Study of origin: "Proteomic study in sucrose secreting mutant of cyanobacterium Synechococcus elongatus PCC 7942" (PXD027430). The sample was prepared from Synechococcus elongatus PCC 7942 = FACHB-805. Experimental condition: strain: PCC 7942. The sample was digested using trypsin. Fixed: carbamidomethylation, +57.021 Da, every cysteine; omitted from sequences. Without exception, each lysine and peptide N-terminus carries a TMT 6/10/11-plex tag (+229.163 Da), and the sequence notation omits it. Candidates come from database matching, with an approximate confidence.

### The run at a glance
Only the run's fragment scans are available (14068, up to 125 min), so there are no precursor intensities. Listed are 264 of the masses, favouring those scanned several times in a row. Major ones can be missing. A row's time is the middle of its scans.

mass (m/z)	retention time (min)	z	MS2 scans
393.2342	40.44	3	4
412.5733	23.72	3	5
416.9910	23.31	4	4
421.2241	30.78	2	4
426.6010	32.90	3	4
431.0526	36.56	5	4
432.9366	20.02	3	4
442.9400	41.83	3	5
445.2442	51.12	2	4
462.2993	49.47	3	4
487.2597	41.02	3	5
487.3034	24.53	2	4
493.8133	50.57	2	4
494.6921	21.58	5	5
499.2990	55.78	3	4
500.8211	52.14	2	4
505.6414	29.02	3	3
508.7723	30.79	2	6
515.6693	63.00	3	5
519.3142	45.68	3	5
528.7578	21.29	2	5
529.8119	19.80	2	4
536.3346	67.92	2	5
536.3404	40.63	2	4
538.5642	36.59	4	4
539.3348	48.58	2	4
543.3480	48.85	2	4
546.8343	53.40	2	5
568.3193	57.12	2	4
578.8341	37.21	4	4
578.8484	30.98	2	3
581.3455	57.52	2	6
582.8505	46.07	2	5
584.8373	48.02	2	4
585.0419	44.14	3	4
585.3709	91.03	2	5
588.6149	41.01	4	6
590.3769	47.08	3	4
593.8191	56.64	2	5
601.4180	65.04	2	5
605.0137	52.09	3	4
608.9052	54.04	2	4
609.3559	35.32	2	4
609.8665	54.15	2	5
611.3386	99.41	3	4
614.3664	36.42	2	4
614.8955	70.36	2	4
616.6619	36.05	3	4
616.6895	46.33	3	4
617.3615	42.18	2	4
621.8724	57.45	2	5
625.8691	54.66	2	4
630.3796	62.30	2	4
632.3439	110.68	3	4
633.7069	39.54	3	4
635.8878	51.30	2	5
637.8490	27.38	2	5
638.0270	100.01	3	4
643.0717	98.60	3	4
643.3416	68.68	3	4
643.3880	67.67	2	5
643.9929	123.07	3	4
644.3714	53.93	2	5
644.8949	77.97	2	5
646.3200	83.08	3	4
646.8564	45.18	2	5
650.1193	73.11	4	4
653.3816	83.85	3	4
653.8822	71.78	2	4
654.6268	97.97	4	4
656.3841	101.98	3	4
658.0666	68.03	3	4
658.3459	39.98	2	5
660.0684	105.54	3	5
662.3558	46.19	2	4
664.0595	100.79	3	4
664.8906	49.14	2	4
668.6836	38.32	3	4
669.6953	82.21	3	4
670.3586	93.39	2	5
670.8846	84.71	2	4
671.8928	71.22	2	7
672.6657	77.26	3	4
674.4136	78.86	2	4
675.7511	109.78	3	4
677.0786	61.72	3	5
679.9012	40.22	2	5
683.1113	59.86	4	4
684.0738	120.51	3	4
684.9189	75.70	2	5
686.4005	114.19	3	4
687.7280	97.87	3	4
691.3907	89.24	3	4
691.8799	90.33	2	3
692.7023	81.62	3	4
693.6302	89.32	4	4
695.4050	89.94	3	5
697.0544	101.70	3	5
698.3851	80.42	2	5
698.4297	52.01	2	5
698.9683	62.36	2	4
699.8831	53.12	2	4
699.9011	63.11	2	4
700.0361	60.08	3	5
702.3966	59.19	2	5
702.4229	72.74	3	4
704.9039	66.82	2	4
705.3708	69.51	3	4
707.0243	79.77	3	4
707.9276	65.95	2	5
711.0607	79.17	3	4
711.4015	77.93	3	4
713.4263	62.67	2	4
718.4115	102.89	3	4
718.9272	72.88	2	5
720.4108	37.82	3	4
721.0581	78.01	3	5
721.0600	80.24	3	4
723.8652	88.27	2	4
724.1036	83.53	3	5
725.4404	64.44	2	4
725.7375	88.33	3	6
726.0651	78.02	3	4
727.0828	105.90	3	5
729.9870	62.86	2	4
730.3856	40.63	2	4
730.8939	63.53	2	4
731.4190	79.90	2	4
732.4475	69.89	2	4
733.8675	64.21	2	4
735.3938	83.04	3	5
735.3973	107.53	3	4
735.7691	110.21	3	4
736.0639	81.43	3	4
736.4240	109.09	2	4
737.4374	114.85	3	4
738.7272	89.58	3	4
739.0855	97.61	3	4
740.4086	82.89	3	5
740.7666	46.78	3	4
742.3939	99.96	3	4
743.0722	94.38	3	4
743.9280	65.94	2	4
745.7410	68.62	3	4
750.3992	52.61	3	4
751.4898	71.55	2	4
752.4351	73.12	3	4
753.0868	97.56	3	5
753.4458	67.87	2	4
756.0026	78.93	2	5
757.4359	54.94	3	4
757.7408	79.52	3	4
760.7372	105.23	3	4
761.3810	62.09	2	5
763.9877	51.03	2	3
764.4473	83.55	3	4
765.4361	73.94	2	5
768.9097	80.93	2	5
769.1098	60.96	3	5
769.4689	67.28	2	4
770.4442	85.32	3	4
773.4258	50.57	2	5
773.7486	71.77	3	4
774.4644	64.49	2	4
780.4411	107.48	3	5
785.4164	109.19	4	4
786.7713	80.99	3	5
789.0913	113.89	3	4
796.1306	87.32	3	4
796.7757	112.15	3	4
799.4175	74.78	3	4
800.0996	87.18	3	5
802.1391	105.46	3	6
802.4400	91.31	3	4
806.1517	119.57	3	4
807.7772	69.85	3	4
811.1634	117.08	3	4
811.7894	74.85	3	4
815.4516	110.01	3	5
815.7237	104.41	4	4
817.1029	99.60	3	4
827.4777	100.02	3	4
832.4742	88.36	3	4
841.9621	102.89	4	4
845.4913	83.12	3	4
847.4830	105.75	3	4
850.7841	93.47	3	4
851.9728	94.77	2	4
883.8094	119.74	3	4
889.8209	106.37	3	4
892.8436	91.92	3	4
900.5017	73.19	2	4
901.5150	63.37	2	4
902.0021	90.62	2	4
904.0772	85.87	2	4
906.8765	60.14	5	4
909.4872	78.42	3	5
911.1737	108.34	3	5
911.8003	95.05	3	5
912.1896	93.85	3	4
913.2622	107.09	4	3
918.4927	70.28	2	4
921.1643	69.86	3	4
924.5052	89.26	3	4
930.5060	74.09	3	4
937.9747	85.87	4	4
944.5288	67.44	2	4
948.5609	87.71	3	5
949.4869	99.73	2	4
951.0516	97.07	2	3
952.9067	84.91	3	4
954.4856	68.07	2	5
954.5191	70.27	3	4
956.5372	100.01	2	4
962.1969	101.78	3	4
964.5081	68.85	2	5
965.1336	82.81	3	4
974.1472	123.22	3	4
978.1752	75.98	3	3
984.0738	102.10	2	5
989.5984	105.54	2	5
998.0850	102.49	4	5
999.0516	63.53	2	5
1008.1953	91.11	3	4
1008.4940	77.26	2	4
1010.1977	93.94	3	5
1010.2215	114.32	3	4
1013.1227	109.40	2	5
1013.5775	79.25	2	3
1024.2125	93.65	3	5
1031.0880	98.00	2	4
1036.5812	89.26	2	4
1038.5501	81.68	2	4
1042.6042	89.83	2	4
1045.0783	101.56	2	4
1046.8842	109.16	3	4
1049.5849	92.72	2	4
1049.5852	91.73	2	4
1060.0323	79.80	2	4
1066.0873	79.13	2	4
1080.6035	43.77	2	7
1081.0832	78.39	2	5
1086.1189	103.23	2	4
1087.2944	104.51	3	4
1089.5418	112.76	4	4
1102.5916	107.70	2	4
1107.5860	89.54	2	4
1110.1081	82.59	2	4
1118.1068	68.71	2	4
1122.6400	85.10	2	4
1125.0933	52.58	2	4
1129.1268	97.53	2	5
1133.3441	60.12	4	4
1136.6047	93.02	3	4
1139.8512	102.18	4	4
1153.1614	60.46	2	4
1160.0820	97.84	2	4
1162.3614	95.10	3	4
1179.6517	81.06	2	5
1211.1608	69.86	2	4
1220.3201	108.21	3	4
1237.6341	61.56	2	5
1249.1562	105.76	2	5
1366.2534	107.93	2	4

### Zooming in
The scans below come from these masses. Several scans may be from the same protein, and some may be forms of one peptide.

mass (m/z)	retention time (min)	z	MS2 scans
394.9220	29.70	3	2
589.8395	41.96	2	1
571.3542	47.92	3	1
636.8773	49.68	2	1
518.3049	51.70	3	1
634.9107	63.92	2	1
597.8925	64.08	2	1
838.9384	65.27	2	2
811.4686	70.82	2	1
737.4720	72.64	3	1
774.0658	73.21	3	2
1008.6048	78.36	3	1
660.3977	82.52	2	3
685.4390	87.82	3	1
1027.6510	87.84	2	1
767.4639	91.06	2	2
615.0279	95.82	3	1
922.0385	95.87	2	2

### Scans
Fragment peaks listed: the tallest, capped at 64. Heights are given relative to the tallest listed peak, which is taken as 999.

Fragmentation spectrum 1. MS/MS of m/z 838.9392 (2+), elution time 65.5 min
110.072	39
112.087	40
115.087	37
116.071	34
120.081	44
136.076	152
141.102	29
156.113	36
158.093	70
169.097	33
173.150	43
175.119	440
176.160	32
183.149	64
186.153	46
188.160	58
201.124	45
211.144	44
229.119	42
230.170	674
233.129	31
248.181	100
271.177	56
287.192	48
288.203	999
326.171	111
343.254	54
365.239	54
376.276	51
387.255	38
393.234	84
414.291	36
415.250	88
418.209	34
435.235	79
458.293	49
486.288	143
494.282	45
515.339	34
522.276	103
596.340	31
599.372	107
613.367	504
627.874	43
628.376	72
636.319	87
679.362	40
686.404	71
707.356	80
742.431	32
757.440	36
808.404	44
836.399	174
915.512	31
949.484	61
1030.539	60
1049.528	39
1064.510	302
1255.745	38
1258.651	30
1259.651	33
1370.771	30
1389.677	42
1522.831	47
Best hit: YENAEIDPLDIR, probability 0.99
Source protein: Transcriptional regulator, XRE family (Synpcc7942_0940, Q31PP9)
Fragment ions: 112.087 [immonium R-NH3], 136.076 [immonium Y], 158.093 [y1-NH3], 175.119 [y1], 183.149 [int. PL-CO], 201.124 [int. ID-CO], 211.144 [int. PL], 229.119 [int. ID], 230.170 [cleaved tag], 271.177 [y2-NH3], 288.203 [y2], 326.171 [int. IDP], 365.239 [a1], 393.234 [b1], 494.282 [a2], 522.276 [b2], 596.340 [y5-NH3], 613.367 [y5], 636.319 [b3], 679.362 [a4], 707.356 [b4], 808.404 [a5], 836.399 [b5], 949.484 [b6], 1064.510 [b7], 1389.677 [b10]
Another precursor seems to contribute: GQALSASADIDYLSKVPYR/3 at m/z 838.13, with 415.250 [b2], 435.235 [y3], 486.288 [b3], 599.372 [b4], 686.404 [b5], 757.440 [b6], 915.512 [b8], 1030.539 [b9], 1258.651 [b11]

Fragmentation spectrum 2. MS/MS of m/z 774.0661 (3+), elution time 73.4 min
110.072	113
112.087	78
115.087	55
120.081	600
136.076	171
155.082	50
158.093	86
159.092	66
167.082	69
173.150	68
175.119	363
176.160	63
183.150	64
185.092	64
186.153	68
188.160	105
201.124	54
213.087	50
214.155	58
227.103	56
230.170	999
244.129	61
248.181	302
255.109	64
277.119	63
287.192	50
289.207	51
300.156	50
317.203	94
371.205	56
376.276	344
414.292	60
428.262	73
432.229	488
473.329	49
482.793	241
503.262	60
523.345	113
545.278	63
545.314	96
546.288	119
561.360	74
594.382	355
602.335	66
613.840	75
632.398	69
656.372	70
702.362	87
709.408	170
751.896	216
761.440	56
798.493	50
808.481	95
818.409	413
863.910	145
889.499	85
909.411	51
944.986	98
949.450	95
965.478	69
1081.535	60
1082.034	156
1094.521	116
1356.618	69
Best hit: SDLGTDFEFDRVDAFK, probability 0.99
Source protein: Probable peptidase (Synpcc7942_1925, Q31LW4)
Fragment ions: 112.087 [immonium R-NH3], 120.081 [immonium F], 230.170 [cleaved tag], 277.119 [int. FE], 289.207 [a1], 317.203 [b1], 371.205 [int. DRV], 376.276 [y1], 432.229 [b2], 482.793 [y6++], 523.345 [y2], 545.314 [b3], 594.382 [y3], 602.335 [b4], 613.840 [y8++], 709.408 [y4], 751.896 [y10++], 808.481 [y5], 818.409 [b6], 863.910 [b13++], 944.986 [y14++], 965.478 [b7], 1094.521 [b8], 1356.618 [b10]

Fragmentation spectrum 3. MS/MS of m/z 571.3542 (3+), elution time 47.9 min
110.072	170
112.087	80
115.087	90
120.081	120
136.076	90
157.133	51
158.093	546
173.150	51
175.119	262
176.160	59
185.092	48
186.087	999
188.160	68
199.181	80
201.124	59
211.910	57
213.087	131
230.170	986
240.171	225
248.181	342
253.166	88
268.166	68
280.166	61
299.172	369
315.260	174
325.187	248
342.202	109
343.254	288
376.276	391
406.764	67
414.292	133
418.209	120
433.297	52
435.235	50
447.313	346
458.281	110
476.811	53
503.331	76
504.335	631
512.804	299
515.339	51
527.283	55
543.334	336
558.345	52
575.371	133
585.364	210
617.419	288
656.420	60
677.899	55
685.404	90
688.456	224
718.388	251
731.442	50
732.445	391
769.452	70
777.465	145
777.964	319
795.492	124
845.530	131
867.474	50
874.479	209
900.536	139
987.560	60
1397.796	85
Best hit: IAELRPDLQAK, probability 0.99
Source protein: histidine kinase (Synpcc7942_2282, Q31KV7)
Fragment ions: 112.087 [immonium R-NH3], 230.170 [cleaved tag], 315.260 [a1], 343.254 [b1], 376.276 [y1], 406.764 [b5++], 414.292 [b2], 447.313 [y2], 512.804 [b7++], 515.339 [a3], 543.334 [b3], 558.345 [y3-NH3], 575.371 [y3], 585.364 [y8++], 656.420 [b4], 685.404 [y10++], 688.456 [y4], 795.492 [b5-NH3], 900.536 [y6]

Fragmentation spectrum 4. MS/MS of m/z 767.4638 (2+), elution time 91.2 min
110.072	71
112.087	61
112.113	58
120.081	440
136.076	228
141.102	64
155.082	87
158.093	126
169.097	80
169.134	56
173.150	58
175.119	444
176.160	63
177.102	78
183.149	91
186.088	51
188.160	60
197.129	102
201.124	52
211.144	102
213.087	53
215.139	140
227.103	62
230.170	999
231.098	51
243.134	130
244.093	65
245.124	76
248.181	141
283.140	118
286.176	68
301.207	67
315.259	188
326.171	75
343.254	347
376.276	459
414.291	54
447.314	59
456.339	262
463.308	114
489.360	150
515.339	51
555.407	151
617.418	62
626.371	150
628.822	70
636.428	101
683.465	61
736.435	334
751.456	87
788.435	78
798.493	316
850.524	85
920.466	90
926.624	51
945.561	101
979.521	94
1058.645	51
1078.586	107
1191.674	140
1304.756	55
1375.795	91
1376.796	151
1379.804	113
Best hit: LLVQDFLTLSR, probability 0.99
Source protein: histidine kinase (Synpcc7942_2282, Q31KV7)
Fragment ions: 112.087 [immonium R-NH3], 120.081 [immonium F], 158.093 [y1-NH3], 175.119 [y1], 230.170 [cleaved tag], 245.124 [y2-NH3], 315.259 [a1], 343.254 [b1], 456.339 [b2], 555.407 [b3], 683.465 [b4], 736.435 [y6], 798.493 [b5], 945.561 [b6], 979.521 [y8], 1058.645 [b7], 1078.586 [y9], 1191.674 [y10]

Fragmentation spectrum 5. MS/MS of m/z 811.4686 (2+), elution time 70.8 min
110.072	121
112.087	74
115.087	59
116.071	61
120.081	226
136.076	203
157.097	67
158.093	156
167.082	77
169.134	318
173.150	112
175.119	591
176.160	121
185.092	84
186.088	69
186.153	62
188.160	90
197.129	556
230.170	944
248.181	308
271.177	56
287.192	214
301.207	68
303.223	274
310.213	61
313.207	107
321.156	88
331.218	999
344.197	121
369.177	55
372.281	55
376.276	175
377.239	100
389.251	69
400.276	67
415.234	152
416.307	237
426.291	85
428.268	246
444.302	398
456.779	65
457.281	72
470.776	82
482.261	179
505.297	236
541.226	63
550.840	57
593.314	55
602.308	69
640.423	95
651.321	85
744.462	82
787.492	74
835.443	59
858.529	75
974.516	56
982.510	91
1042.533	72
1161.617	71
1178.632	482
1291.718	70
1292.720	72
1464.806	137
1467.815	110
Best hit: TIPVFAIGAGQYR, probability 0.99
Source protein: Probable peptidase (Synpcc7942_1925, Q31LW4)
Fragment ions: 112.087 [immonium R-NH3], 120.081 [immonium F], 136.076 [immonium Y], 158.093 [y1-NH3], 169.134 [int. PV-CO], 175.119 [y1], 186.088 [int. GQ], 197.129 [int. PV], 230.170 [cleaved tag], 303.223 [a1], 310.213 [int. IPV], 321.156 [y2-NH3], 331.218 [b1], 344.197 [int. PVF], 415.234 [int. PVFA], 416.307 [a2], 426.291 [b2-H2O], 444.302 [b2], 457.281 [int. IPVF], 640.423 [b4], 651.321 [y6], 787.492 [b5], 835.443 [y8], 858.529 [b6], 982.510 [y9], 1178.632 [y11], 1291.718 [y12], 1292.720 [y12 isotope]

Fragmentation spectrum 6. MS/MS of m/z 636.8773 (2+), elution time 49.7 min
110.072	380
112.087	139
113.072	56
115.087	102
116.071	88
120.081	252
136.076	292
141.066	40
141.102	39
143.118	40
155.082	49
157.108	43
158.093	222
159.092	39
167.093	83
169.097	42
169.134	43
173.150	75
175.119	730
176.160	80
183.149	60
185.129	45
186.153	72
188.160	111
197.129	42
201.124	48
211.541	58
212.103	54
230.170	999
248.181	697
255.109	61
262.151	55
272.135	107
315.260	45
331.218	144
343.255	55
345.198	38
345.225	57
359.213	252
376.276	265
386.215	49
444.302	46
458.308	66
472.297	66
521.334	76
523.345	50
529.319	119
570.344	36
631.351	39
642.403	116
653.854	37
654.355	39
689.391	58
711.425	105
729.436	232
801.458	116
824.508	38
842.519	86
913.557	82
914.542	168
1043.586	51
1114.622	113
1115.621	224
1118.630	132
Best hit: ELGLSLAANR, probability 0.99
Source protein: histidine kinase (Synpcc7942_2282, Q31KV7)
Fragment ions: 112.087 [immonium R-NH3], 157.108 [y1-H2O], 158.093 [y1-NH3], 175.119 [y1], 230.170 [cleaved tag], 272.135 [y2-NH3], 331.218 [a1], 359.213 [b1], 444.302 [a2], 472.297 [b2], 529.319 [b3], 631.351 [y6], 642.403 [b4], 711.425 [b5-H2O], 729.436 [b5], 801.458 [y8], 824.508 [b6-H2O], 842.519 [b6], 913.557 [b7], 914.542 [y9]

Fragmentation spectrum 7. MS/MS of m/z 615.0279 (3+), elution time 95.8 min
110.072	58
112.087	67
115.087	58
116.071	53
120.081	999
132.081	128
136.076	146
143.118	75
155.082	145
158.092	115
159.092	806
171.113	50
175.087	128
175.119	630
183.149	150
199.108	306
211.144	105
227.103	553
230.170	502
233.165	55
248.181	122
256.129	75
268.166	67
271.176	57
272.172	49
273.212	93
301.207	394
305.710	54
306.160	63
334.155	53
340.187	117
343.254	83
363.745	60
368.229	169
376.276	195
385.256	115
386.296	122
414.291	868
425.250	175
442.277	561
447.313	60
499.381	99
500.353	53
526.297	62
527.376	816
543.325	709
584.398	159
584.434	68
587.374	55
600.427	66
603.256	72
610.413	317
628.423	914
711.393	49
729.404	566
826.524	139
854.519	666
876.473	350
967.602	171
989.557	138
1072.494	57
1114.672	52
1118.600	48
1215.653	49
Best hit: ALITPELFWTGPLR, probability 0.99
Source protein: Probable peptidase (Synpcc7942_1925, Q31LW4)
Fragment ions: 112.087 [immonium R-NH3], 120.081 [immonium F], 155.082 [int. GP], 158.092 [y1-NH3], 159.092 [immonium W], 171.113 [int. TP-CO], 175.119 [y1], 183.149 [int. PL-CO], 199.108 [int. TP], 211.144 [int. PL], 227.103 [int. PE], 230.170 [cleaved tag], 256.129 [int. TGP], 268.166 [int. GPL], 271.176 [y2-NH3], 273.212 [a1], 301.207 [b1], 306.160 [int. FW-CO], 334.155 [int. FW], 340.187 [int. PEL], 368.229 [y3-NH3], 385.256 [y3], 386.296 [a2], 414.291 [b2], 425.250 [y4-NH3], 442.277 [y4], 499.381 [a3], 526.297 [y5-NH3], 527.376 [b3], 543.325 [y5], 600.427 [a4], 610.413 [b4-H2O], 628.423 [b4], 711.393 [y6-H2O], 729.404 [y6], 826.524 [a6], 854.519 [b6], 876.473 [y7], 967.602 [b7], 989.557 [y8], 1114.672 [b8], 1118.600 [y9], 1215.653 [y10]

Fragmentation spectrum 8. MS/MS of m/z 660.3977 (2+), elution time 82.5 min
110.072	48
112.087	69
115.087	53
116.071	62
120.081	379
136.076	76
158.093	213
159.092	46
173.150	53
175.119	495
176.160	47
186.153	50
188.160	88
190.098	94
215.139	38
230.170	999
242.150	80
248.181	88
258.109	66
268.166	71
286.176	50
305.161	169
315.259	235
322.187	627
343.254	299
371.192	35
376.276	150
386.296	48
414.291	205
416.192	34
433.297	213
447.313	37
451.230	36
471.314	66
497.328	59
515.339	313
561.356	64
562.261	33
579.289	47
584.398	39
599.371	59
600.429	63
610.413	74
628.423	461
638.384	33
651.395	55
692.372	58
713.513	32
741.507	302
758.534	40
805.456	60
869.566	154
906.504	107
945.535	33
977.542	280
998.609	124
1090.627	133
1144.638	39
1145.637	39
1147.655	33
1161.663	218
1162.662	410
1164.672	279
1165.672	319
Best hit: LATLLQEFR, probability 0.99
Source protein: Transcriptional regulator, XRE family (Synpcc7942_0940, Q31PP9)
Fragment ions: 112.087 [immonium R-NH3], 120.081 [immonium F], 158.093 [y1-NH3], 175.119 [y1], 215.139 [int. TL], 230.170 [cleaved tag], 242.150 [int. LQ], 258.109 [int. QE], 268.166 [int. ATL-H2O], 286.176 [int. ATL], 305.161 [y2-NH3], 315.259 [a1], 322.187 [y2], 343.254 [b1], 371.192 [int. LQE], 386.296 [a2], 414.291 [b2], 451.230 [y3], 497.328 [b3-H2O], 515.339 [b3], 562.261 [y4-NH3], 579.289 [y4], 600.429 [a4], 610.413 [b4-H2O], 628.423 [b4], 651.395 [parent-H2O++], 692.372 [y5], 713.513 [a5], 741.507 [b5], 805.456 [y6], 869.566 [b6], 906.504 [y7], 977.542 [y8], 998.609 [b7]

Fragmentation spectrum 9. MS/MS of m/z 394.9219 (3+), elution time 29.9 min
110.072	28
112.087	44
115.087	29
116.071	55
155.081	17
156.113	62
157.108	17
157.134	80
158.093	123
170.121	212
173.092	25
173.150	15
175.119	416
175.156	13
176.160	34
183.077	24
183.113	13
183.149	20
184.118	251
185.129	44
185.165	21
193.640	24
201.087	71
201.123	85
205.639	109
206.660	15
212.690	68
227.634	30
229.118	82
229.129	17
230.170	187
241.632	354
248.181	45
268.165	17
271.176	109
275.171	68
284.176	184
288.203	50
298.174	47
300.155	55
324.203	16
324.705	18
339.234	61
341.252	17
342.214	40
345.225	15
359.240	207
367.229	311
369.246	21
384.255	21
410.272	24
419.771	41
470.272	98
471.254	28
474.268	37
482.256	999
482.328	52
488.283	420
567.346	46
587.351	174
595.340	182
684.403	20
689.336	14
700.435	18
Best hit: RIPIEVAR, probability 0.99
Source protein: Probable peptidase (Synpcc7942_1925, Q31LW4)
Fragment ions: 112.087 [immonium R-NH3], 157.108 [y1-H2O], 158.093 [y1-NH3], 175.119 [y1], 193.640 [b1++], 229.129 [y2-NH3], 230.170 [cleaved tag], 345.225 [y3], 419.771 [b5++], 474.268 [y4], 482.328 [b2-NH3], 587.351 [y5], 684.403 [y6]
Another precursor seems to contribute: HDLVEAIR/3 at m/z 394.57, with 288.203 [y2], 359.240 [y3], 482.256 [b2], 488.283 [y4], 595.340 [b3], 700.435 [y6]

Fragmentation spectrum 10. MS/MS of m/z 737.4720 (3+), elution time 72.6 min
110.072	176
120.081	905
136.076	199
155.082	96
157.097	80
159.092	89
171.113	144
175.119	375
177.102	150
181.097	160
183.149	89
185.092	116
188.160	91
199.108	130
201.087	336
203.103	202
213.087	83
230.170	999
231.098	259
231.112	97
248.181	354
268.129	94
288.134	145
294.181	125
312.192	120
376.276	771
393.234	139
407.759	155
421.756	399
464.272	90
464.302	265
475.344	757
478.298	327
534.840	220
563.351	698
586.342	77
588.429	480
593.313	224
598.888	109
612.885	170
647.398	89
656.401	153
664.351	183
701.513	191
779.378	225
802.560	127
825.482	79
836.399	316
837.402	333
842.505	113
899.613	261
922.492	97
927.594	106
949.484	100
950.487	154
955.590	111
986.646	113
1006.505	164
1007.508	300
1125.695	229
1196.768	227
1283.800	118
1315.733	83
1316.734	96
Best hit: RQLSQLLGVSPTLIVK, probability 0.99
Source protein: Transcriptional regulator, XRE family (Synpcc7942_0940, Q31PP9)
Fragment ions: 230.170 [cleaved tag], 294.181 [int. PTL-H2O], 312.192 [int. PTL], 376.276 [y1], 421.756 [b5++], 475.344 [y2], 478.298 [b6++], 534.840 [b7++], 563.351 [b8++], 588.429 [y3], 612.885 [b9++], 647.398 [b10-H2O++], 656.401 [b10++], 701.513 [y4], 802.560 [y5], 825.482 [b5-NH3], 842.505 [b5], 899.613 [y6], 927.594 [a6], 955.590 [b6], 986.646 [y7], 1125.695 [b8]

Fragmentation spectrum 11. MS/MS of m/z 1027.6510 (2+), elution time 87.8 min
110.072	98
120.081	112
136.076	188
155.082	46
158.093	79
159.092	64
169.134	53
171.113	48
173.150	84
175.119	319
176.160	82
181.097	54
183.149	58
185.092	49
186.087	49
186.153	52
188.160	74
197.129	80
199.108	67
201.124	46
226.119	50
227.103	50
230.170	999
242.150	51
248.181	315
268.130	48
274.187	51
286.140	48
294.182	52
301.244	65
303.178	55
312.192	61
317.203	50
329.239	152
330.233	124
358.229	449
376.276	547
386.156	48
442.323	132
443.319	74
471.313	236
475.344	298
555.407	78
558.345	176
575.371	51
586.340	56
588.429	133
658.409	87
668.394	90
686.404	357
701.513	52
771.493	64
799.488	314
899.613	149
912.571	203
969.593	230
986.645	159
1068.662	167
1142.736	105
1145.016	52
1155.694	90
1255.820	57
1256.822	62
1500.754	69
Compared with scan 10, this peptide measures about 156.11 Da lighter. The peaks in common include scan 10's y1, y2, y3, y4, y6 and y7. Shifted by that mass: that scan's b5 to 686.404 (b4 here), b6 to 799.488 (b5 here), b8 to 969.593 (b7 here).
Best hit: QLSQLLGVSPTLIVK, probability 0.99
Source protein: Transcriptional regulator, XRE family (Synpcc7942_0940, Q31PP9)
Fragment ions: 171.113 [int. LG], 181.097 [int. PT-H2O], 185.092 [int. SP], 199.108 [int. PT], 201.124 [int. LS], 230.170 [cleaved tag], 242.150 [int. QL], 268.130 [int. SPT-H2O], 286.140 [int. SPT], 294.182 [int. PTL-H2O], 312.192 [int. PTL], 330.233 [a1], 358.229 [b1], 376.276 [y1], 443.319 [a2], 471.313 [b2], 475.344 [y2], 558.345 [b3], 588.429 [y3], 658.409 [a4], 668.394 [b4-H2O], 686.404 [b4], 701.513 [y4], 771.493 [a5], 799.488 [b5], 899.613 [y6], 912.571 [b6], 969.593 [b7], 986.645 [y7], 1068.662 [b8], 1142.736 [y9], 1155.694 [b9], 1255.820 [y10], 1256.822 [y10 isotope]

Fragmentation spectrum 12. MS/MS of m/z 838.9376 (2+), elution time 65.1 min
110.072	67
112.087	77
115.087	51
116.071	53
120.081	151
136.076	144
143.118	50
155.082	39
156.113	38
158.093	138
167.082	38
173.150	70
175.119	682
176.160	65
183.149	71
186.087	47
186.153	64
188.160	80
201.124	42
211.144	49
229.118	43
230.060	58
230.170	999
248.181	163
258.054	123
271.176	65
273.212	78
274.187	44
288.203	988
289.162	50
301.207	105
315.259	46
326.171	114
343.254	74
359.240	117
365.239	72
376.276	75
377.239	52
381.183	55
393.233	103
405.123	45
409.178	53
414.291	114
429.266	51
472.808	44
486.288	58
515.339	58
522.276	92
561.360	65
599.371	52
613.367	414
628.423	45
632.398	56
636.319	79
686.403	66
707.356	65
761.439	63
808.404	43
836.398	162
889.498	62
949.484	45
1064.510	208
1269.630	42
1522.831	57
Same precursor as scan 1 and at about the same time. The peaks in common include scan 1's b3, b4, b5, b6, b7, y1, y2 and y5.
Best hit: YENAEIDPLDIR, probability 0.99
Source protein: Transcriptional regulator, XRE family (Synpcc7942_0940, Q31PP9)
Fragment ions: 112.087 [immonium R-NH3], 136.076 [immonium Y], 158.093 [y1-NH3], 175.119 [y1], 183.149 [int. PL-CO], 186.087 [int. NA], 201.124 [int. ID-CO], 211.144 [int. PL], 229.118 [int. ID], 230.170 [cleaved tag], 271.176 [y2-NH3], 288.203 [y2], 326.171 [int. IDP], 365.239 [a1], 393.233 [b1], 522.276 [b2], 613.367 [y5], 636.319 [b3], 707.356 [b4], 808.404 [a5], 836.398 [b5], 949.484 [b6], 1064.510 [b7]
Another precursor seems to contribute: AQGLSVGGSLVEEDKLDLAR/3 at m/z 839.14, with 359.240 [y3], 429.266 [b2], 486.288 [b3], 599.371 [b4], 686.403 [b5]

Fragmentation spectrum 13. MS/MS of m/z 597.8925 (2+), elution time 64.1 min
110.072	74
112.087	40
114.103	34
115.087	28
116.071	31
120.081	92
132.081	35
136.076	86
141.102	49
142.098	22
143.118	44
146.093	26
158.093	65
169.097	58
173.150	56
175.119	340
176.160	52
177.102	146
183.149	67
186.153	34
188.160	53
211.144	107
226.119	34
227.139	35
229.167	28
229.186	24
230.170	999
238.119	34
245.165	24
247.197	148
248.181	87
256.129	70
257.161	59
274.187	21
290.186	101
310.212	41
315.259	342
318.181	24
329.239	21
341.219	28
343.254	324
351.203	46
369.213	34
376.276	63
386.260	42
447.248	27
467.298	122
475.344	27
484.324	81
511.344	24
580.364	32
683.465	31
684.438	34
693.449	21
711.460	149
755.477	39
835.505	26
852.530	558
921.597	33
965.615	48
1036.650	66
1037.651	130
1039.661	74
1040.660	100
Best hit: LPASLPLVR, probability 0.99
Source protein: histidine kinase (Synpcc7942_2282, Q31KV7)
Fragment ions: 112.087 [immonium R-NH3], 158.093 [y1-NH3], 175.119 [y1], 230.170 [cleaved tag], 238.119 [int. PAS-H2O], 256.129 [int. PAS], 257.161 [y2-NH3], 274.187 [y2], 310.212 [int. PLV], 315.259 [a1], 343.254 [b1], 369.213 [int. PASL], 467.298 [y4-NH3], 484.324 [y4], 511.344 [b3], 580.364 [b4-H2O], 683.465 [a5], 684.438 [y6], 693.449 [b5-H2O], 711.460 [b5], 755.477 [y7], 835.505 [y8-NH3], 852.530 [y8], 921.597 [b7]

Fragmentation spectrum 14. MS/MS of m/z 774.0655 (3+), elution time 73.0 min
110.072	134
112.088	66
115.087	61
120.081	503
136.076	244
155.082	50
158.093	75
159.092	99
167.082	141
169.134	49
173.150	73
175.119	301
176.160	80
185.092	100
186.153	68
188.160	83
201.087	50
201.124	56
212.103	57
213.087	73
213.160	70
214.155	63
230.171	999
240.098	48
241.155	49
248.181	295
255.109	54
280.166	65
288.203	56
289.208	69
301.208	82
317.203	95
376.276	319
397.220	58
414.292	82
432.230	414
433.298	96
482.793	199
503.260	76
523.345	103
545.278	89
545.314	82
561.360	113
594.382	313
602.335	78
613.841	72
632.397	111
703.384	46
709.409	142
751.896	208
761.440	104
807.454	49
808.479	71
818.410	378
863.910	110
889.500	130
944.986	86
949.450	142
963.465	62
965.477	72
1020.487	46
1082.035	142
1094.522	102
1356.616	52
The same precursor as scan 2 and at about the same time. Recurring here: scan 2's y2, y3, y4, y5, y6++, y8++, y10++ and y14++.
Best hit: SDLGTDFEFDRVDAFK, probability 0.99
Source protein: Probable peptidase (Synpcc7942_1925, Q31LW4)
Fragment ions: 112.088 [immonium R-NH3], 120.081 [immonium F], 230.171 [cleaved tag], 289.208 [a1], 317.203 [b1], 376.276 [y1], 432.230 [b2], 482.793 [y6++], 523.345 [y2], 545.314 [b3], 594.382 [y3], 602.335 [b4], 613.841 [y8++], 703.384 [b5], 709.409 [y4], 751.896 [y10++], 808.479 [y5], 818.410 [b6], 863.910 [b13++], 944.986 [y14++], 965.477 [b7], 1094.522 [b8], 1356.616 [b10]

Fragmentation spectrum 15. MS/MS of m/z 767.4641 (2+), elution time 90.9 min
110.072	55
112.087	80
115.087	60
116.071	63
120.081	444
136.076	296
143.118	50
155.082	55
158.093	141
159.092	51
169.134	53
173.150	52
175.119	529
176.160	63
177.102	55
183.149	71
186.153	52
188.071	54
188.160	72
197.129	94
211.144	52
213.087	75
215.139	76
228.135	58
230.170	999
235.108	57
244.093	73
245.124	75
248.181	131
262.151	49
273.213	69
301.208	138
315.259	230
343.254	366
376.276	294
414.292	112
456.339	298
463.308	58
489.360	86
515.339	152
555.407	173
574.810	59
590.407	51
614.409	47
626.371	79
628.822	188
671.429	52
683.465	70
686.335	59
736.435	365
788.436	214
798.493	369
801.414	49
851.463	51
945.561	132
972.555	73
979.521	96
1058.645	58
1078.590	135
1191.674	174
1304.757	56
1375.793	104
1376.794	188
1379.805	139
Same precursor as scan 4 and at about the same time. Shared peaks include that scan's b5, b6, b7, y1, y6, y8, y9 and y10.
Best hit: LLVQDFLTLSR, probability 0.99
Source protein: histidine kinase (Synpcc7942_2282, Q31KV7)
Fragment ions: 112.087 [immonium R-NH3], 120.081 [immonium F], 158.093 [y1-NH3], 175.119 [y1], 197.129 [int. LT-H2O], 215.139 [int. LT], 228.135 [int. VQ], 230.170 [cleaved tag], 244.093 [int. QD], 245.124 [y2-NH3], 262.151 [y2], 315.259 [a1], 343.254 [b1], 456.339 [b2], 555.407 [b3], 683.465 [b4], 736.435 [y6], 798.493 [b5], 851.463 [y7], 945.561 [b6], 979.521 [y8], 1058.645 [b7], 1078.590 [y9], 1191.674 [y10]
Another precursor seems to contribute: AITASDIAYAEGLGFTIK/3 at m/z 767.10, with 376.276 [y1], 414.292 [b2], 489.360 [y2], 515.339 [b3], 590.407 [y3], 788.436 [b6], 972.555 [b8]

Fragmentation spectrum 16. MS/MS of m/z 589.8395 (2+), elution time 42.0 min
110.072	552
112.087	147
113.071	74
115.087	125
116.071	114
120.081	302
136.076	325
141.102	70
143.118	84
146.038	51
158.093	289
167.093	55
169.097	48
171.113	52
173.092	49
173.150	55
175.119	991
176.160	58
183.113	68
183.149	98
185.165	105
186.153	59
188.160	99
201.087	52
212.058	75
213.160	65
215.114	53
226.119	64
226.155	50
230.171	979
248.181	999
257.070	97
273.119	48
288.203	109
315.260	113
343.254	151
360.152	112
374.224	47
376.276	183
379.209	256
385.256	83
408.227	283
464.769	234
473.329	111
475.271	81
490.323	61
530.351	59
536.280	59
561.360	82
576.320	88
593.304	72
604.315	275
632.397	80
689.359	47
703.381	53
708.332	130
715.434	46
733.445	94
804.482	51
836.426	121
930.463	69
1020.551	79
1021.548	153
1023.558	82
Best hit: LFAATAAER, probability 0.99
Source protein: Transcriptional regulator, XRE family (Synpcc7942_0940, Q31PP9)
Fragment ions: 112.087 [immonium R-NH3], 120.081 [immonium F], 158.093 [y1-NH3], 175.119 [y1], 230.171 [cleaved tag], 315.260 [a1], 343.254 [b1], 490.323 [b2], 561.360 [b3], 632.397 [b4], 689.359 [y7], 715.434 [b5-H2O], 733.445 [b5], 804.482 [b6], 836.426 [y8]

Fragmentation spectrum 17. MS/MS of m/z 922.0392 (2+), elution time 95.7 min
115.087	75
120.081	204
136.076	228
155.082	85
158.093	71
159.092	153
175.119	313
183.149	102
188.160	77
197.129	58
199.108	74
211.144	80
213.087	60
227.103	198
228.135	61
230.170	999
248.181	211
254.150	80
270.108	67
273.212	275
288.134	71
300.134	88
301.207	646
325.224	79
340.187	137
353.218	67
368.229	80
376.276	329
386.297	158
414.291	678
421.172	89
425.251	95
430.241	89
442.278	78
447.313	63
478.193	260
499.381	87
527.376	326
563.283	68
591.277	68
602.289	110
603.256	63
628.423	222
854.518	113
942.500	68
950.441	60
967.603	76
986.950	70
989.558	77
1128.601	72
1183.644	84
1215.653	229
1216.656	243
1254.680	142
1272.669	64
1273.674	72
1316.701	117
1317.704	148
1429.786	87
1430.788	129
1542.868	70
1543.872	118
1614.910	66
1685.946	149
Same neutral mass as scan 7, in a different charge state and at about the same time. Shared peaks include scan 7's b3, b4, b6, b7, y1, y4, y8 and y10.
Best hit: ALITPELFWTGPLR, probability 0.99
Source protein: Probable peptidase (Synpcc7942_1925, Q31LW4)
Fragment ions: 120.081 [immonium F], 155.082 [int. GP], 158.093 [y1-NH3], 159.092 [immonium W], 175.119 [y1], 183.149 [int. PL-CO], 199.108 [int. TP], 211.144 [int. PL], 227.103 [int. PE], 230.170 [cleaved tag], 273.212 [a1], 288.134 [int. WT], 301.207 [b1], 340.187 [int. PEL], 368.229 [y3-NH3], 386.297 [a2], 414.291 [b2], 425.251 [y4-NH3], 442.278 [y4], 499.381 [a3], 527.376 [b3], 628.423 [b4], 854.518 [b6], 967.603 [b7], 989.558 [y8], 1215.653 [y10], 1216.656 [y10 isotope], 1316.701 [y11], 1317.704 [y11 isotope], 1429.786 [y12], 1430.788 [y12 isotope], 1542.868 [y13], 1543.872 [y13 isotope]

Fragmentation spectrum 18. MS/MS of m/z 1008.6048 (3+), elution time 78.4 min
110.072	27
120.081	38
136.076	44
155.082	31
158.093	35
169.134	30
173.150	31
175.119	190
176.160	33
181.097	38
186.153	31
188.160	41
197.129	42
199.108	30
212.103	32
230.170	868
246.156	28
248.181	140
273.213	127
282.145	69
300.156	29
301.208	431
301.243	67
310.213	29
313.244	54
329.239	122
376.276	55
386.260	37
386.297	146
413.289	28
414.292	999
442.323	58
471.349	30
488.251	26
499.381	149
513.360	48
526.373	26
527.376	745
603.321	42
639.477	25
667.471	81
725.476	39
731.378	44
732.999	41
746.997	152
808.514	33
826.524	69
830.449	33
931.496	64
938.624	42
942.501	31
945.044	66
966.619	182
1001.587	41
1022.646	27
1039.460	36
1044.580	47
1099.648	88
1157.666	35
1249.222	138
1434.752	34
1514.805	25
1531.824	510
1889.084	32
Best hit: ALIPTTPVLKPGGYLLTVQGATQAR, probability 0.99
Source protein: Probable peptidase (Synpcc7942_1925, Q31LW4)
Fragment ions: 136.076 [immonium Y], 155.082 [int. PG], 158.093 [y1-NH3], 169.134 [int. PV-CO], 175.119 [y1], 181.097 [int. PT-H2O], 197.129 [int. PV], 199.108 [int. PT], 212.103 [int. PGG], 230.170 [cleaved tag], 246.156 [y2], 273.213 [a1], 282.145 [int. PTT-H2O], 300.156 [int. PTT], 301.208 [b1], 310.213 [int. PVL], 386.297 [a2], 414.292 [b2], 471.349 [int. LK], 488.251 [int. PGGYL], 499.381 [a3], 527.376 [b3], 603.321 [y6], 667.471 [int. PVLK], 725.476 [b5], 731.378 [y7], 746.997 [b10++], 808.514 [b6-H2O], 826.524 [b6], 830.449 [y8], 931.496 [y9], 945.044 [y16++], 1001.587 [y17++], 1022.646 [b8], 1044.580 [y10], 1099.648 [y19++], 1157.666 [y11], 1249.222 [y22++], 1514.805 [y15-NH3], 1531.824 [y15], 1889.084 [y16]

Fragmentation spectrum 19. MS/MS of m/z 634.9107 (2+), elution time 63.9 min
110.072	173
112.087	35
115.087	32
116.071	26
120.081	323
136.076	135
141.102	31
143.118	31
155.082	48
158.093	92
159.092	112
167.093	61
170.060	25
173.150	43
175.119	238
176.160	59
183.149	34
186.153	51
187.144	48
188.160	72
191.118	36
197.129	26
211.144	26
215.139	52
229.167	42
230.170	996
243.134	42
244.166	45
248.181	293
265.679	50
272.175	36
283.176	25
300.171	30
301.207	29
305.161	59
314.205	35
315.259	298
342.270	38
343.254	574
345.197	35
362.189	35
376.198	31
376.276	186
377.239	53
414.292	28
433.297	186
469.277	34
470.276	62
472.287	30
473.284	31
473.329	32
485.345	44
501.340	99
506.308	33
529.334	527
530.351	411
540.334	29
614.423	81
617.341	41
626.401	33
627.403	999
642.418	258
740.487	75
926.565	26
Best hit: IWLPPGK, probability 0.99
Source protein: Probable peptidase (Synpcc7942_1925, Q31LW4)
Fragment ions: 155.082 [int. PG], 159.092 [immonium W], 183.149 [int. LP-CO], 211.144 [int. LP], 230.170 [cleaved tag], 272.175 [int. WL-CO], 300.171 [int. WL], 314.205 [y4++], 315.259 [a1], 343.254 [b1], 376.276 [y1], 433.297 [y2], 501.340 [a2], 529.334 [b2], 530.351 [y3], 614.423 [a3], 626.401 [parent-NH3++], 627.403 [y4], 642.418 [b3], 740.487 [y5], 926.565 [y6]

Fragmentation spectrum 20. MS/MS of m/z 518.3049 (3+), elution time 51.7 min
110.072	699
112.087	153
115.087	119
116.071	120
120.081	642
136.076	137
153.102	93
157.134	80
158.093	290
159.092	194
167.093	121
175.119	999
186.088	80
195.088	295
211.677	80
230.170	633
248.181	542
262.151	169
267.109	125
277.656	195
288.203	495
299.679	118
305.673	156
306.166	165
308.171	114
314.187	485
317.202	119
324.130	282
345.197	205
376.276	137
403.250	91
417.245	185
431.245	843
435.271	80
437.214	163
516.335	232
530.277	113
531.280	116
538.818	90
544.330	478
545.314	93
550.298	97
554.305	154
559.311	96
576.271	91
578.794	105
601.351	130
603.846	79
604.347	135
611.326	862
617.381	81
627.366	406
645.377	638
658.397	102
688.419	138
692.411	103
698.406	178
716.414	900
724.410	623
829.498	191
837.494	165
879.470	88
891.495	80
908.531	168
Best hit: SNLTAIIGHELR, probability 0.99
Source protein: histidine kinase (Synpcc7942_2282, Q31KV7)
Fragment ions: 110.072 [immonium H], 112.087 [immonium R-NH3], 158.093 [y1-NH3], 167.093 [int. GH-CO], 175.119 [y1], 195.088 [int. GH], 230.170 [cleaved tag], 267.109 [int. HE], 277.656 [y4++], 288.203 [y2], 306.166 [y5++], 308.171 [int. IGH], 317.202 [b1], 324.130 [int. GHE], 403.250 [a2], 417.245 [y3], 431.245 [b2], 437.214 [int. IGHE], 516.335 [a3], 544.330 [b3], 554.305 [y4], 611.326 [y5], 617.381 [a4], 627.366 [b4-H2O], 645.377 [b4], 688.419 [a5], 698.406 [b5-H2O], 716.414 [b5], 724.410 [y6], 829.498 [b6], 837.494 [y7], 908.531 [y8]

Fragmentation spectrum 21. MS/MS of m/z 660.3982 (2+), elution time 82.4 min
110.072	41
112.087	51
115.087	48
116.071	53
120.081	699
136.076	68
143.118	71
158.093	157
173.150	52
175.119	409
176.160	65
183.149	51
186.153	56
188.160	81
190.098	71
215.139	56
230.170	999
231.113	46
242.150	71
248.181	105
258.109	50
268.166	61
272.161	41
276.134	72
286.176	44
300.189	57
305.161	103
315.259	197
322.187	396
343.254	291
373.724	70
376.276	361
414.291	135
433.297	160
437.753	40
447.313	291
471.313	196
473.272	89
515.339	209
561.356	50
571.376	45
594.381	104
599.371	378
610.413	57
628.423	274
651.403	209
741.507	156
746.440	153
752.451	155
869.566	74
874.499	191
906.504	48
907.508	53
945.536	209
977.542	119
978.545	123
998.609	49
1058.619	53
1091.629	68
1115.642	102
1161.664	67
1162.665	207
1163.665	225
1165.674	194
Same precursor as scan 8 and at about the same time. Shared peaks include that scan's b4, b5, b6, b7, y1, y2, y7 and y8.
Best hit: LATLLQEFR, probability 0.99
Source protein: Transcriptional regulator, XRE family (Synpcc7942_0940, Q31PP9)
Fragment ions: 112.087 [immonium R-NH3], 120.081 [immonium F], 158.093 [y1-NH3], 175.119 [y1], 230.170 [cleaved tag], 268.166 [int. ATL-H2O], 286.176 [int. ATL], 305.161 [y2-NH3], 315.259 [a1], 322.187 [y2], 343.254 [b1], 414.291 [b2], 515.339 [b3], 610.413 [b4-H2O], 628.423 [b4], 741.507 [b5], 869.566 [b6], 906.504 [y7], 907.508 [y7 isotope], 977.542 [y8], 978.545 [y8 isotope], 998.609 [b7]
Another precursor seems to contribute: LQQFQALGITGFAK/3 at m/z 660.73, with 376.276 [y1], 447.313 [y2], 471.313 [b2], 594.381 [y3], 599.371 [b3], 651.403 [y4], 746.440 [b4], 752.451 [y5], 874.499 [b5], 945.536 [b6], 1058.619 [b7], 1115.642 [b8]

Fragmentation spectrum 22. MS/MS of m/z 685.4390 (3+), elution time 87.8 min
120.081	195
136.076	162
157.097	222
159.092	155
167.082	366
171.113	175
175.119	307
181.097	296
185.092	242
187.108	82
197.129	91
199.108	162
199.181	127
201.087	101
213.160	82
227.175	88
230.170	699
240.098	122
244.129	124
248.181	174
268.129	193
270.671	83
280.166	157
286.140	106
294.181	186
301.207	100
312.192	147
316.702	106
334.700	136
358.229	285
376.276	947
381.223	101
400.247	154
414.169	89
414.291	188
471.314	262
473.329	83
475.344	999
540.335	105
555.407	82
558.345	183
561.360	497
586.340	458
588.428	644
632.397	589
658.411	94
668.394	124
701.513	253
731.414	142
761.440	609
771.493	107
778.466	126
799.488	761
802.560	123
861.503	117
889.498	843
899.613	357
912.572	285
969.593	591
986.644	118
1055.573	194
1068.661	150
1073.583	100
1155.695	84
Same neutral mass as scan 11, at another charge and at about the same time. Shared peaks include scan 11's b8, b9, y1, y2, y3, y4, y6 and y7.
Best hit: QLSQLLGVSPTLIVK, probability 0.99
Source protein: Transcriptional regulator, XRE family (Synpcc7942_0940, Q31PP9)
Fragment ions: 230.170 [cleaved tag], 244.129 [int. GVS], 268.129 [int. SPT-H2O], 286.140 [int. SPT], 294.181 [int. PTL-H2O], 312.192 [int. PTL], 358.229 [b1], 376.276 [y1], 471.314 [b2], 475.344 [y2], 540.335 [b3-H2O], 558.345 [b3], 588.428 [y3], 668.394 [b4-H2O], 701.513 [y4], 771.493 [a5], 799.488 [b5], 802.560 [y5], 899.613 [y6], 912.572 [b6], 969.593 [b7], 986.644 [y7], 1068.661 [b8], 1155.695 [b9]

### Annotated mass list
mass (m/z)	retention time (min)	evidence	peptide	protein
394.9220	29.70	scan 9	RIPIEVAR	Probable peptidase (Q31LW4)
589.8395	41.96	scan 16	LFAATAAER	Transcriptional regulator, XRE family (Q31PP9)
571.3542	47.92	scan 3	IAELRPDLQAK	histidine kinase (Q31KV7)
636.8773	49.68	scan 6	ELGLSLAANR	histidine kinase (Q31KV7)
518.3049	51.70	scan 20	SNLTAIIGHELR	histidine kinase (Q31KV7)
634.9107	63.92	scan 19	IWLPPGK	Probable peptidase (Q31LW4)
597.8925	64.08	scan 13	LPASLPLVR	histidine kinase (Q31KV7)
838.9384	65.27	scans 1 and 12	YENAEIDPLDIR	Transcriptional regulator, XRE family (Q31PP9)
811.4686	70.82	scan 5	TIPVFAIGAGQYR	Probable peptidase (Q31LW4)
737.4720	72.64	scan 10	RQLSQLLGVSPTLIVK	Transcriptional regulator, XRE family (Q31PP9)
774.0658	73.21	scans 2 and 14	SDLGTDFEFDRVDAFK	Probable peptidase (Q31LW4)
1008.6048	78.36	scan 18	ALIPTTPVLKPGGYLLTVQGATQAR	Probable peptidase (Q31LW4)
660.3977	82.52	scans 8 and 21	LATLLQEFR	Transcriptional regulator, XRE family (Q31PP9)
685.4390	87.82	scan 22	QLSQLLGVSPTLIVK	Transcriptional regulator, XRE family (Q31PP9)
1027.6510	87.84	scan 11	QLSQLLGVSPTLIVK	Transcriptional regulator, XRE family (Q31PP9)
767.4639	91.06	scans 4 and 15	LLVQDFLTLSR	histidine kinase (Q31KV7)
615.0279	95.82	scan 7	ALITPELFWTGPLR	Probable peptidase (Q31LW4)
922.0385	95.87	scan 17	ALITPELFWTGPLR	Probable peptidase (Q31LW4)

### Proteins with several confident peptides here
- Scans 1, 8, 10, 11, 12, 16, 21 and 22: 5 peptides of Transcriptional regulator, XRE family (Synpcc7942_0940, Q31PP9). These scans cover residues 4-12, 16-24 and 45-72 of its 116 residues.
- Scans 2, 5, 7, 9, 14, 17, 18 and 19: 6 peptides of Probable peptidase (Synpcc7942_1925, Q31LW4). These scans cover residues 61-106 and 114-150 of its 283 residues.
- Scans 3, 4, 6, 13, 15 and 20: 5 peptides of histidine kinase (Synpcc7942_2282, Q31KV7). These scans cover residues 167-177, 254-263, 401-412, 452-462 and 504-512 of its 637 residues.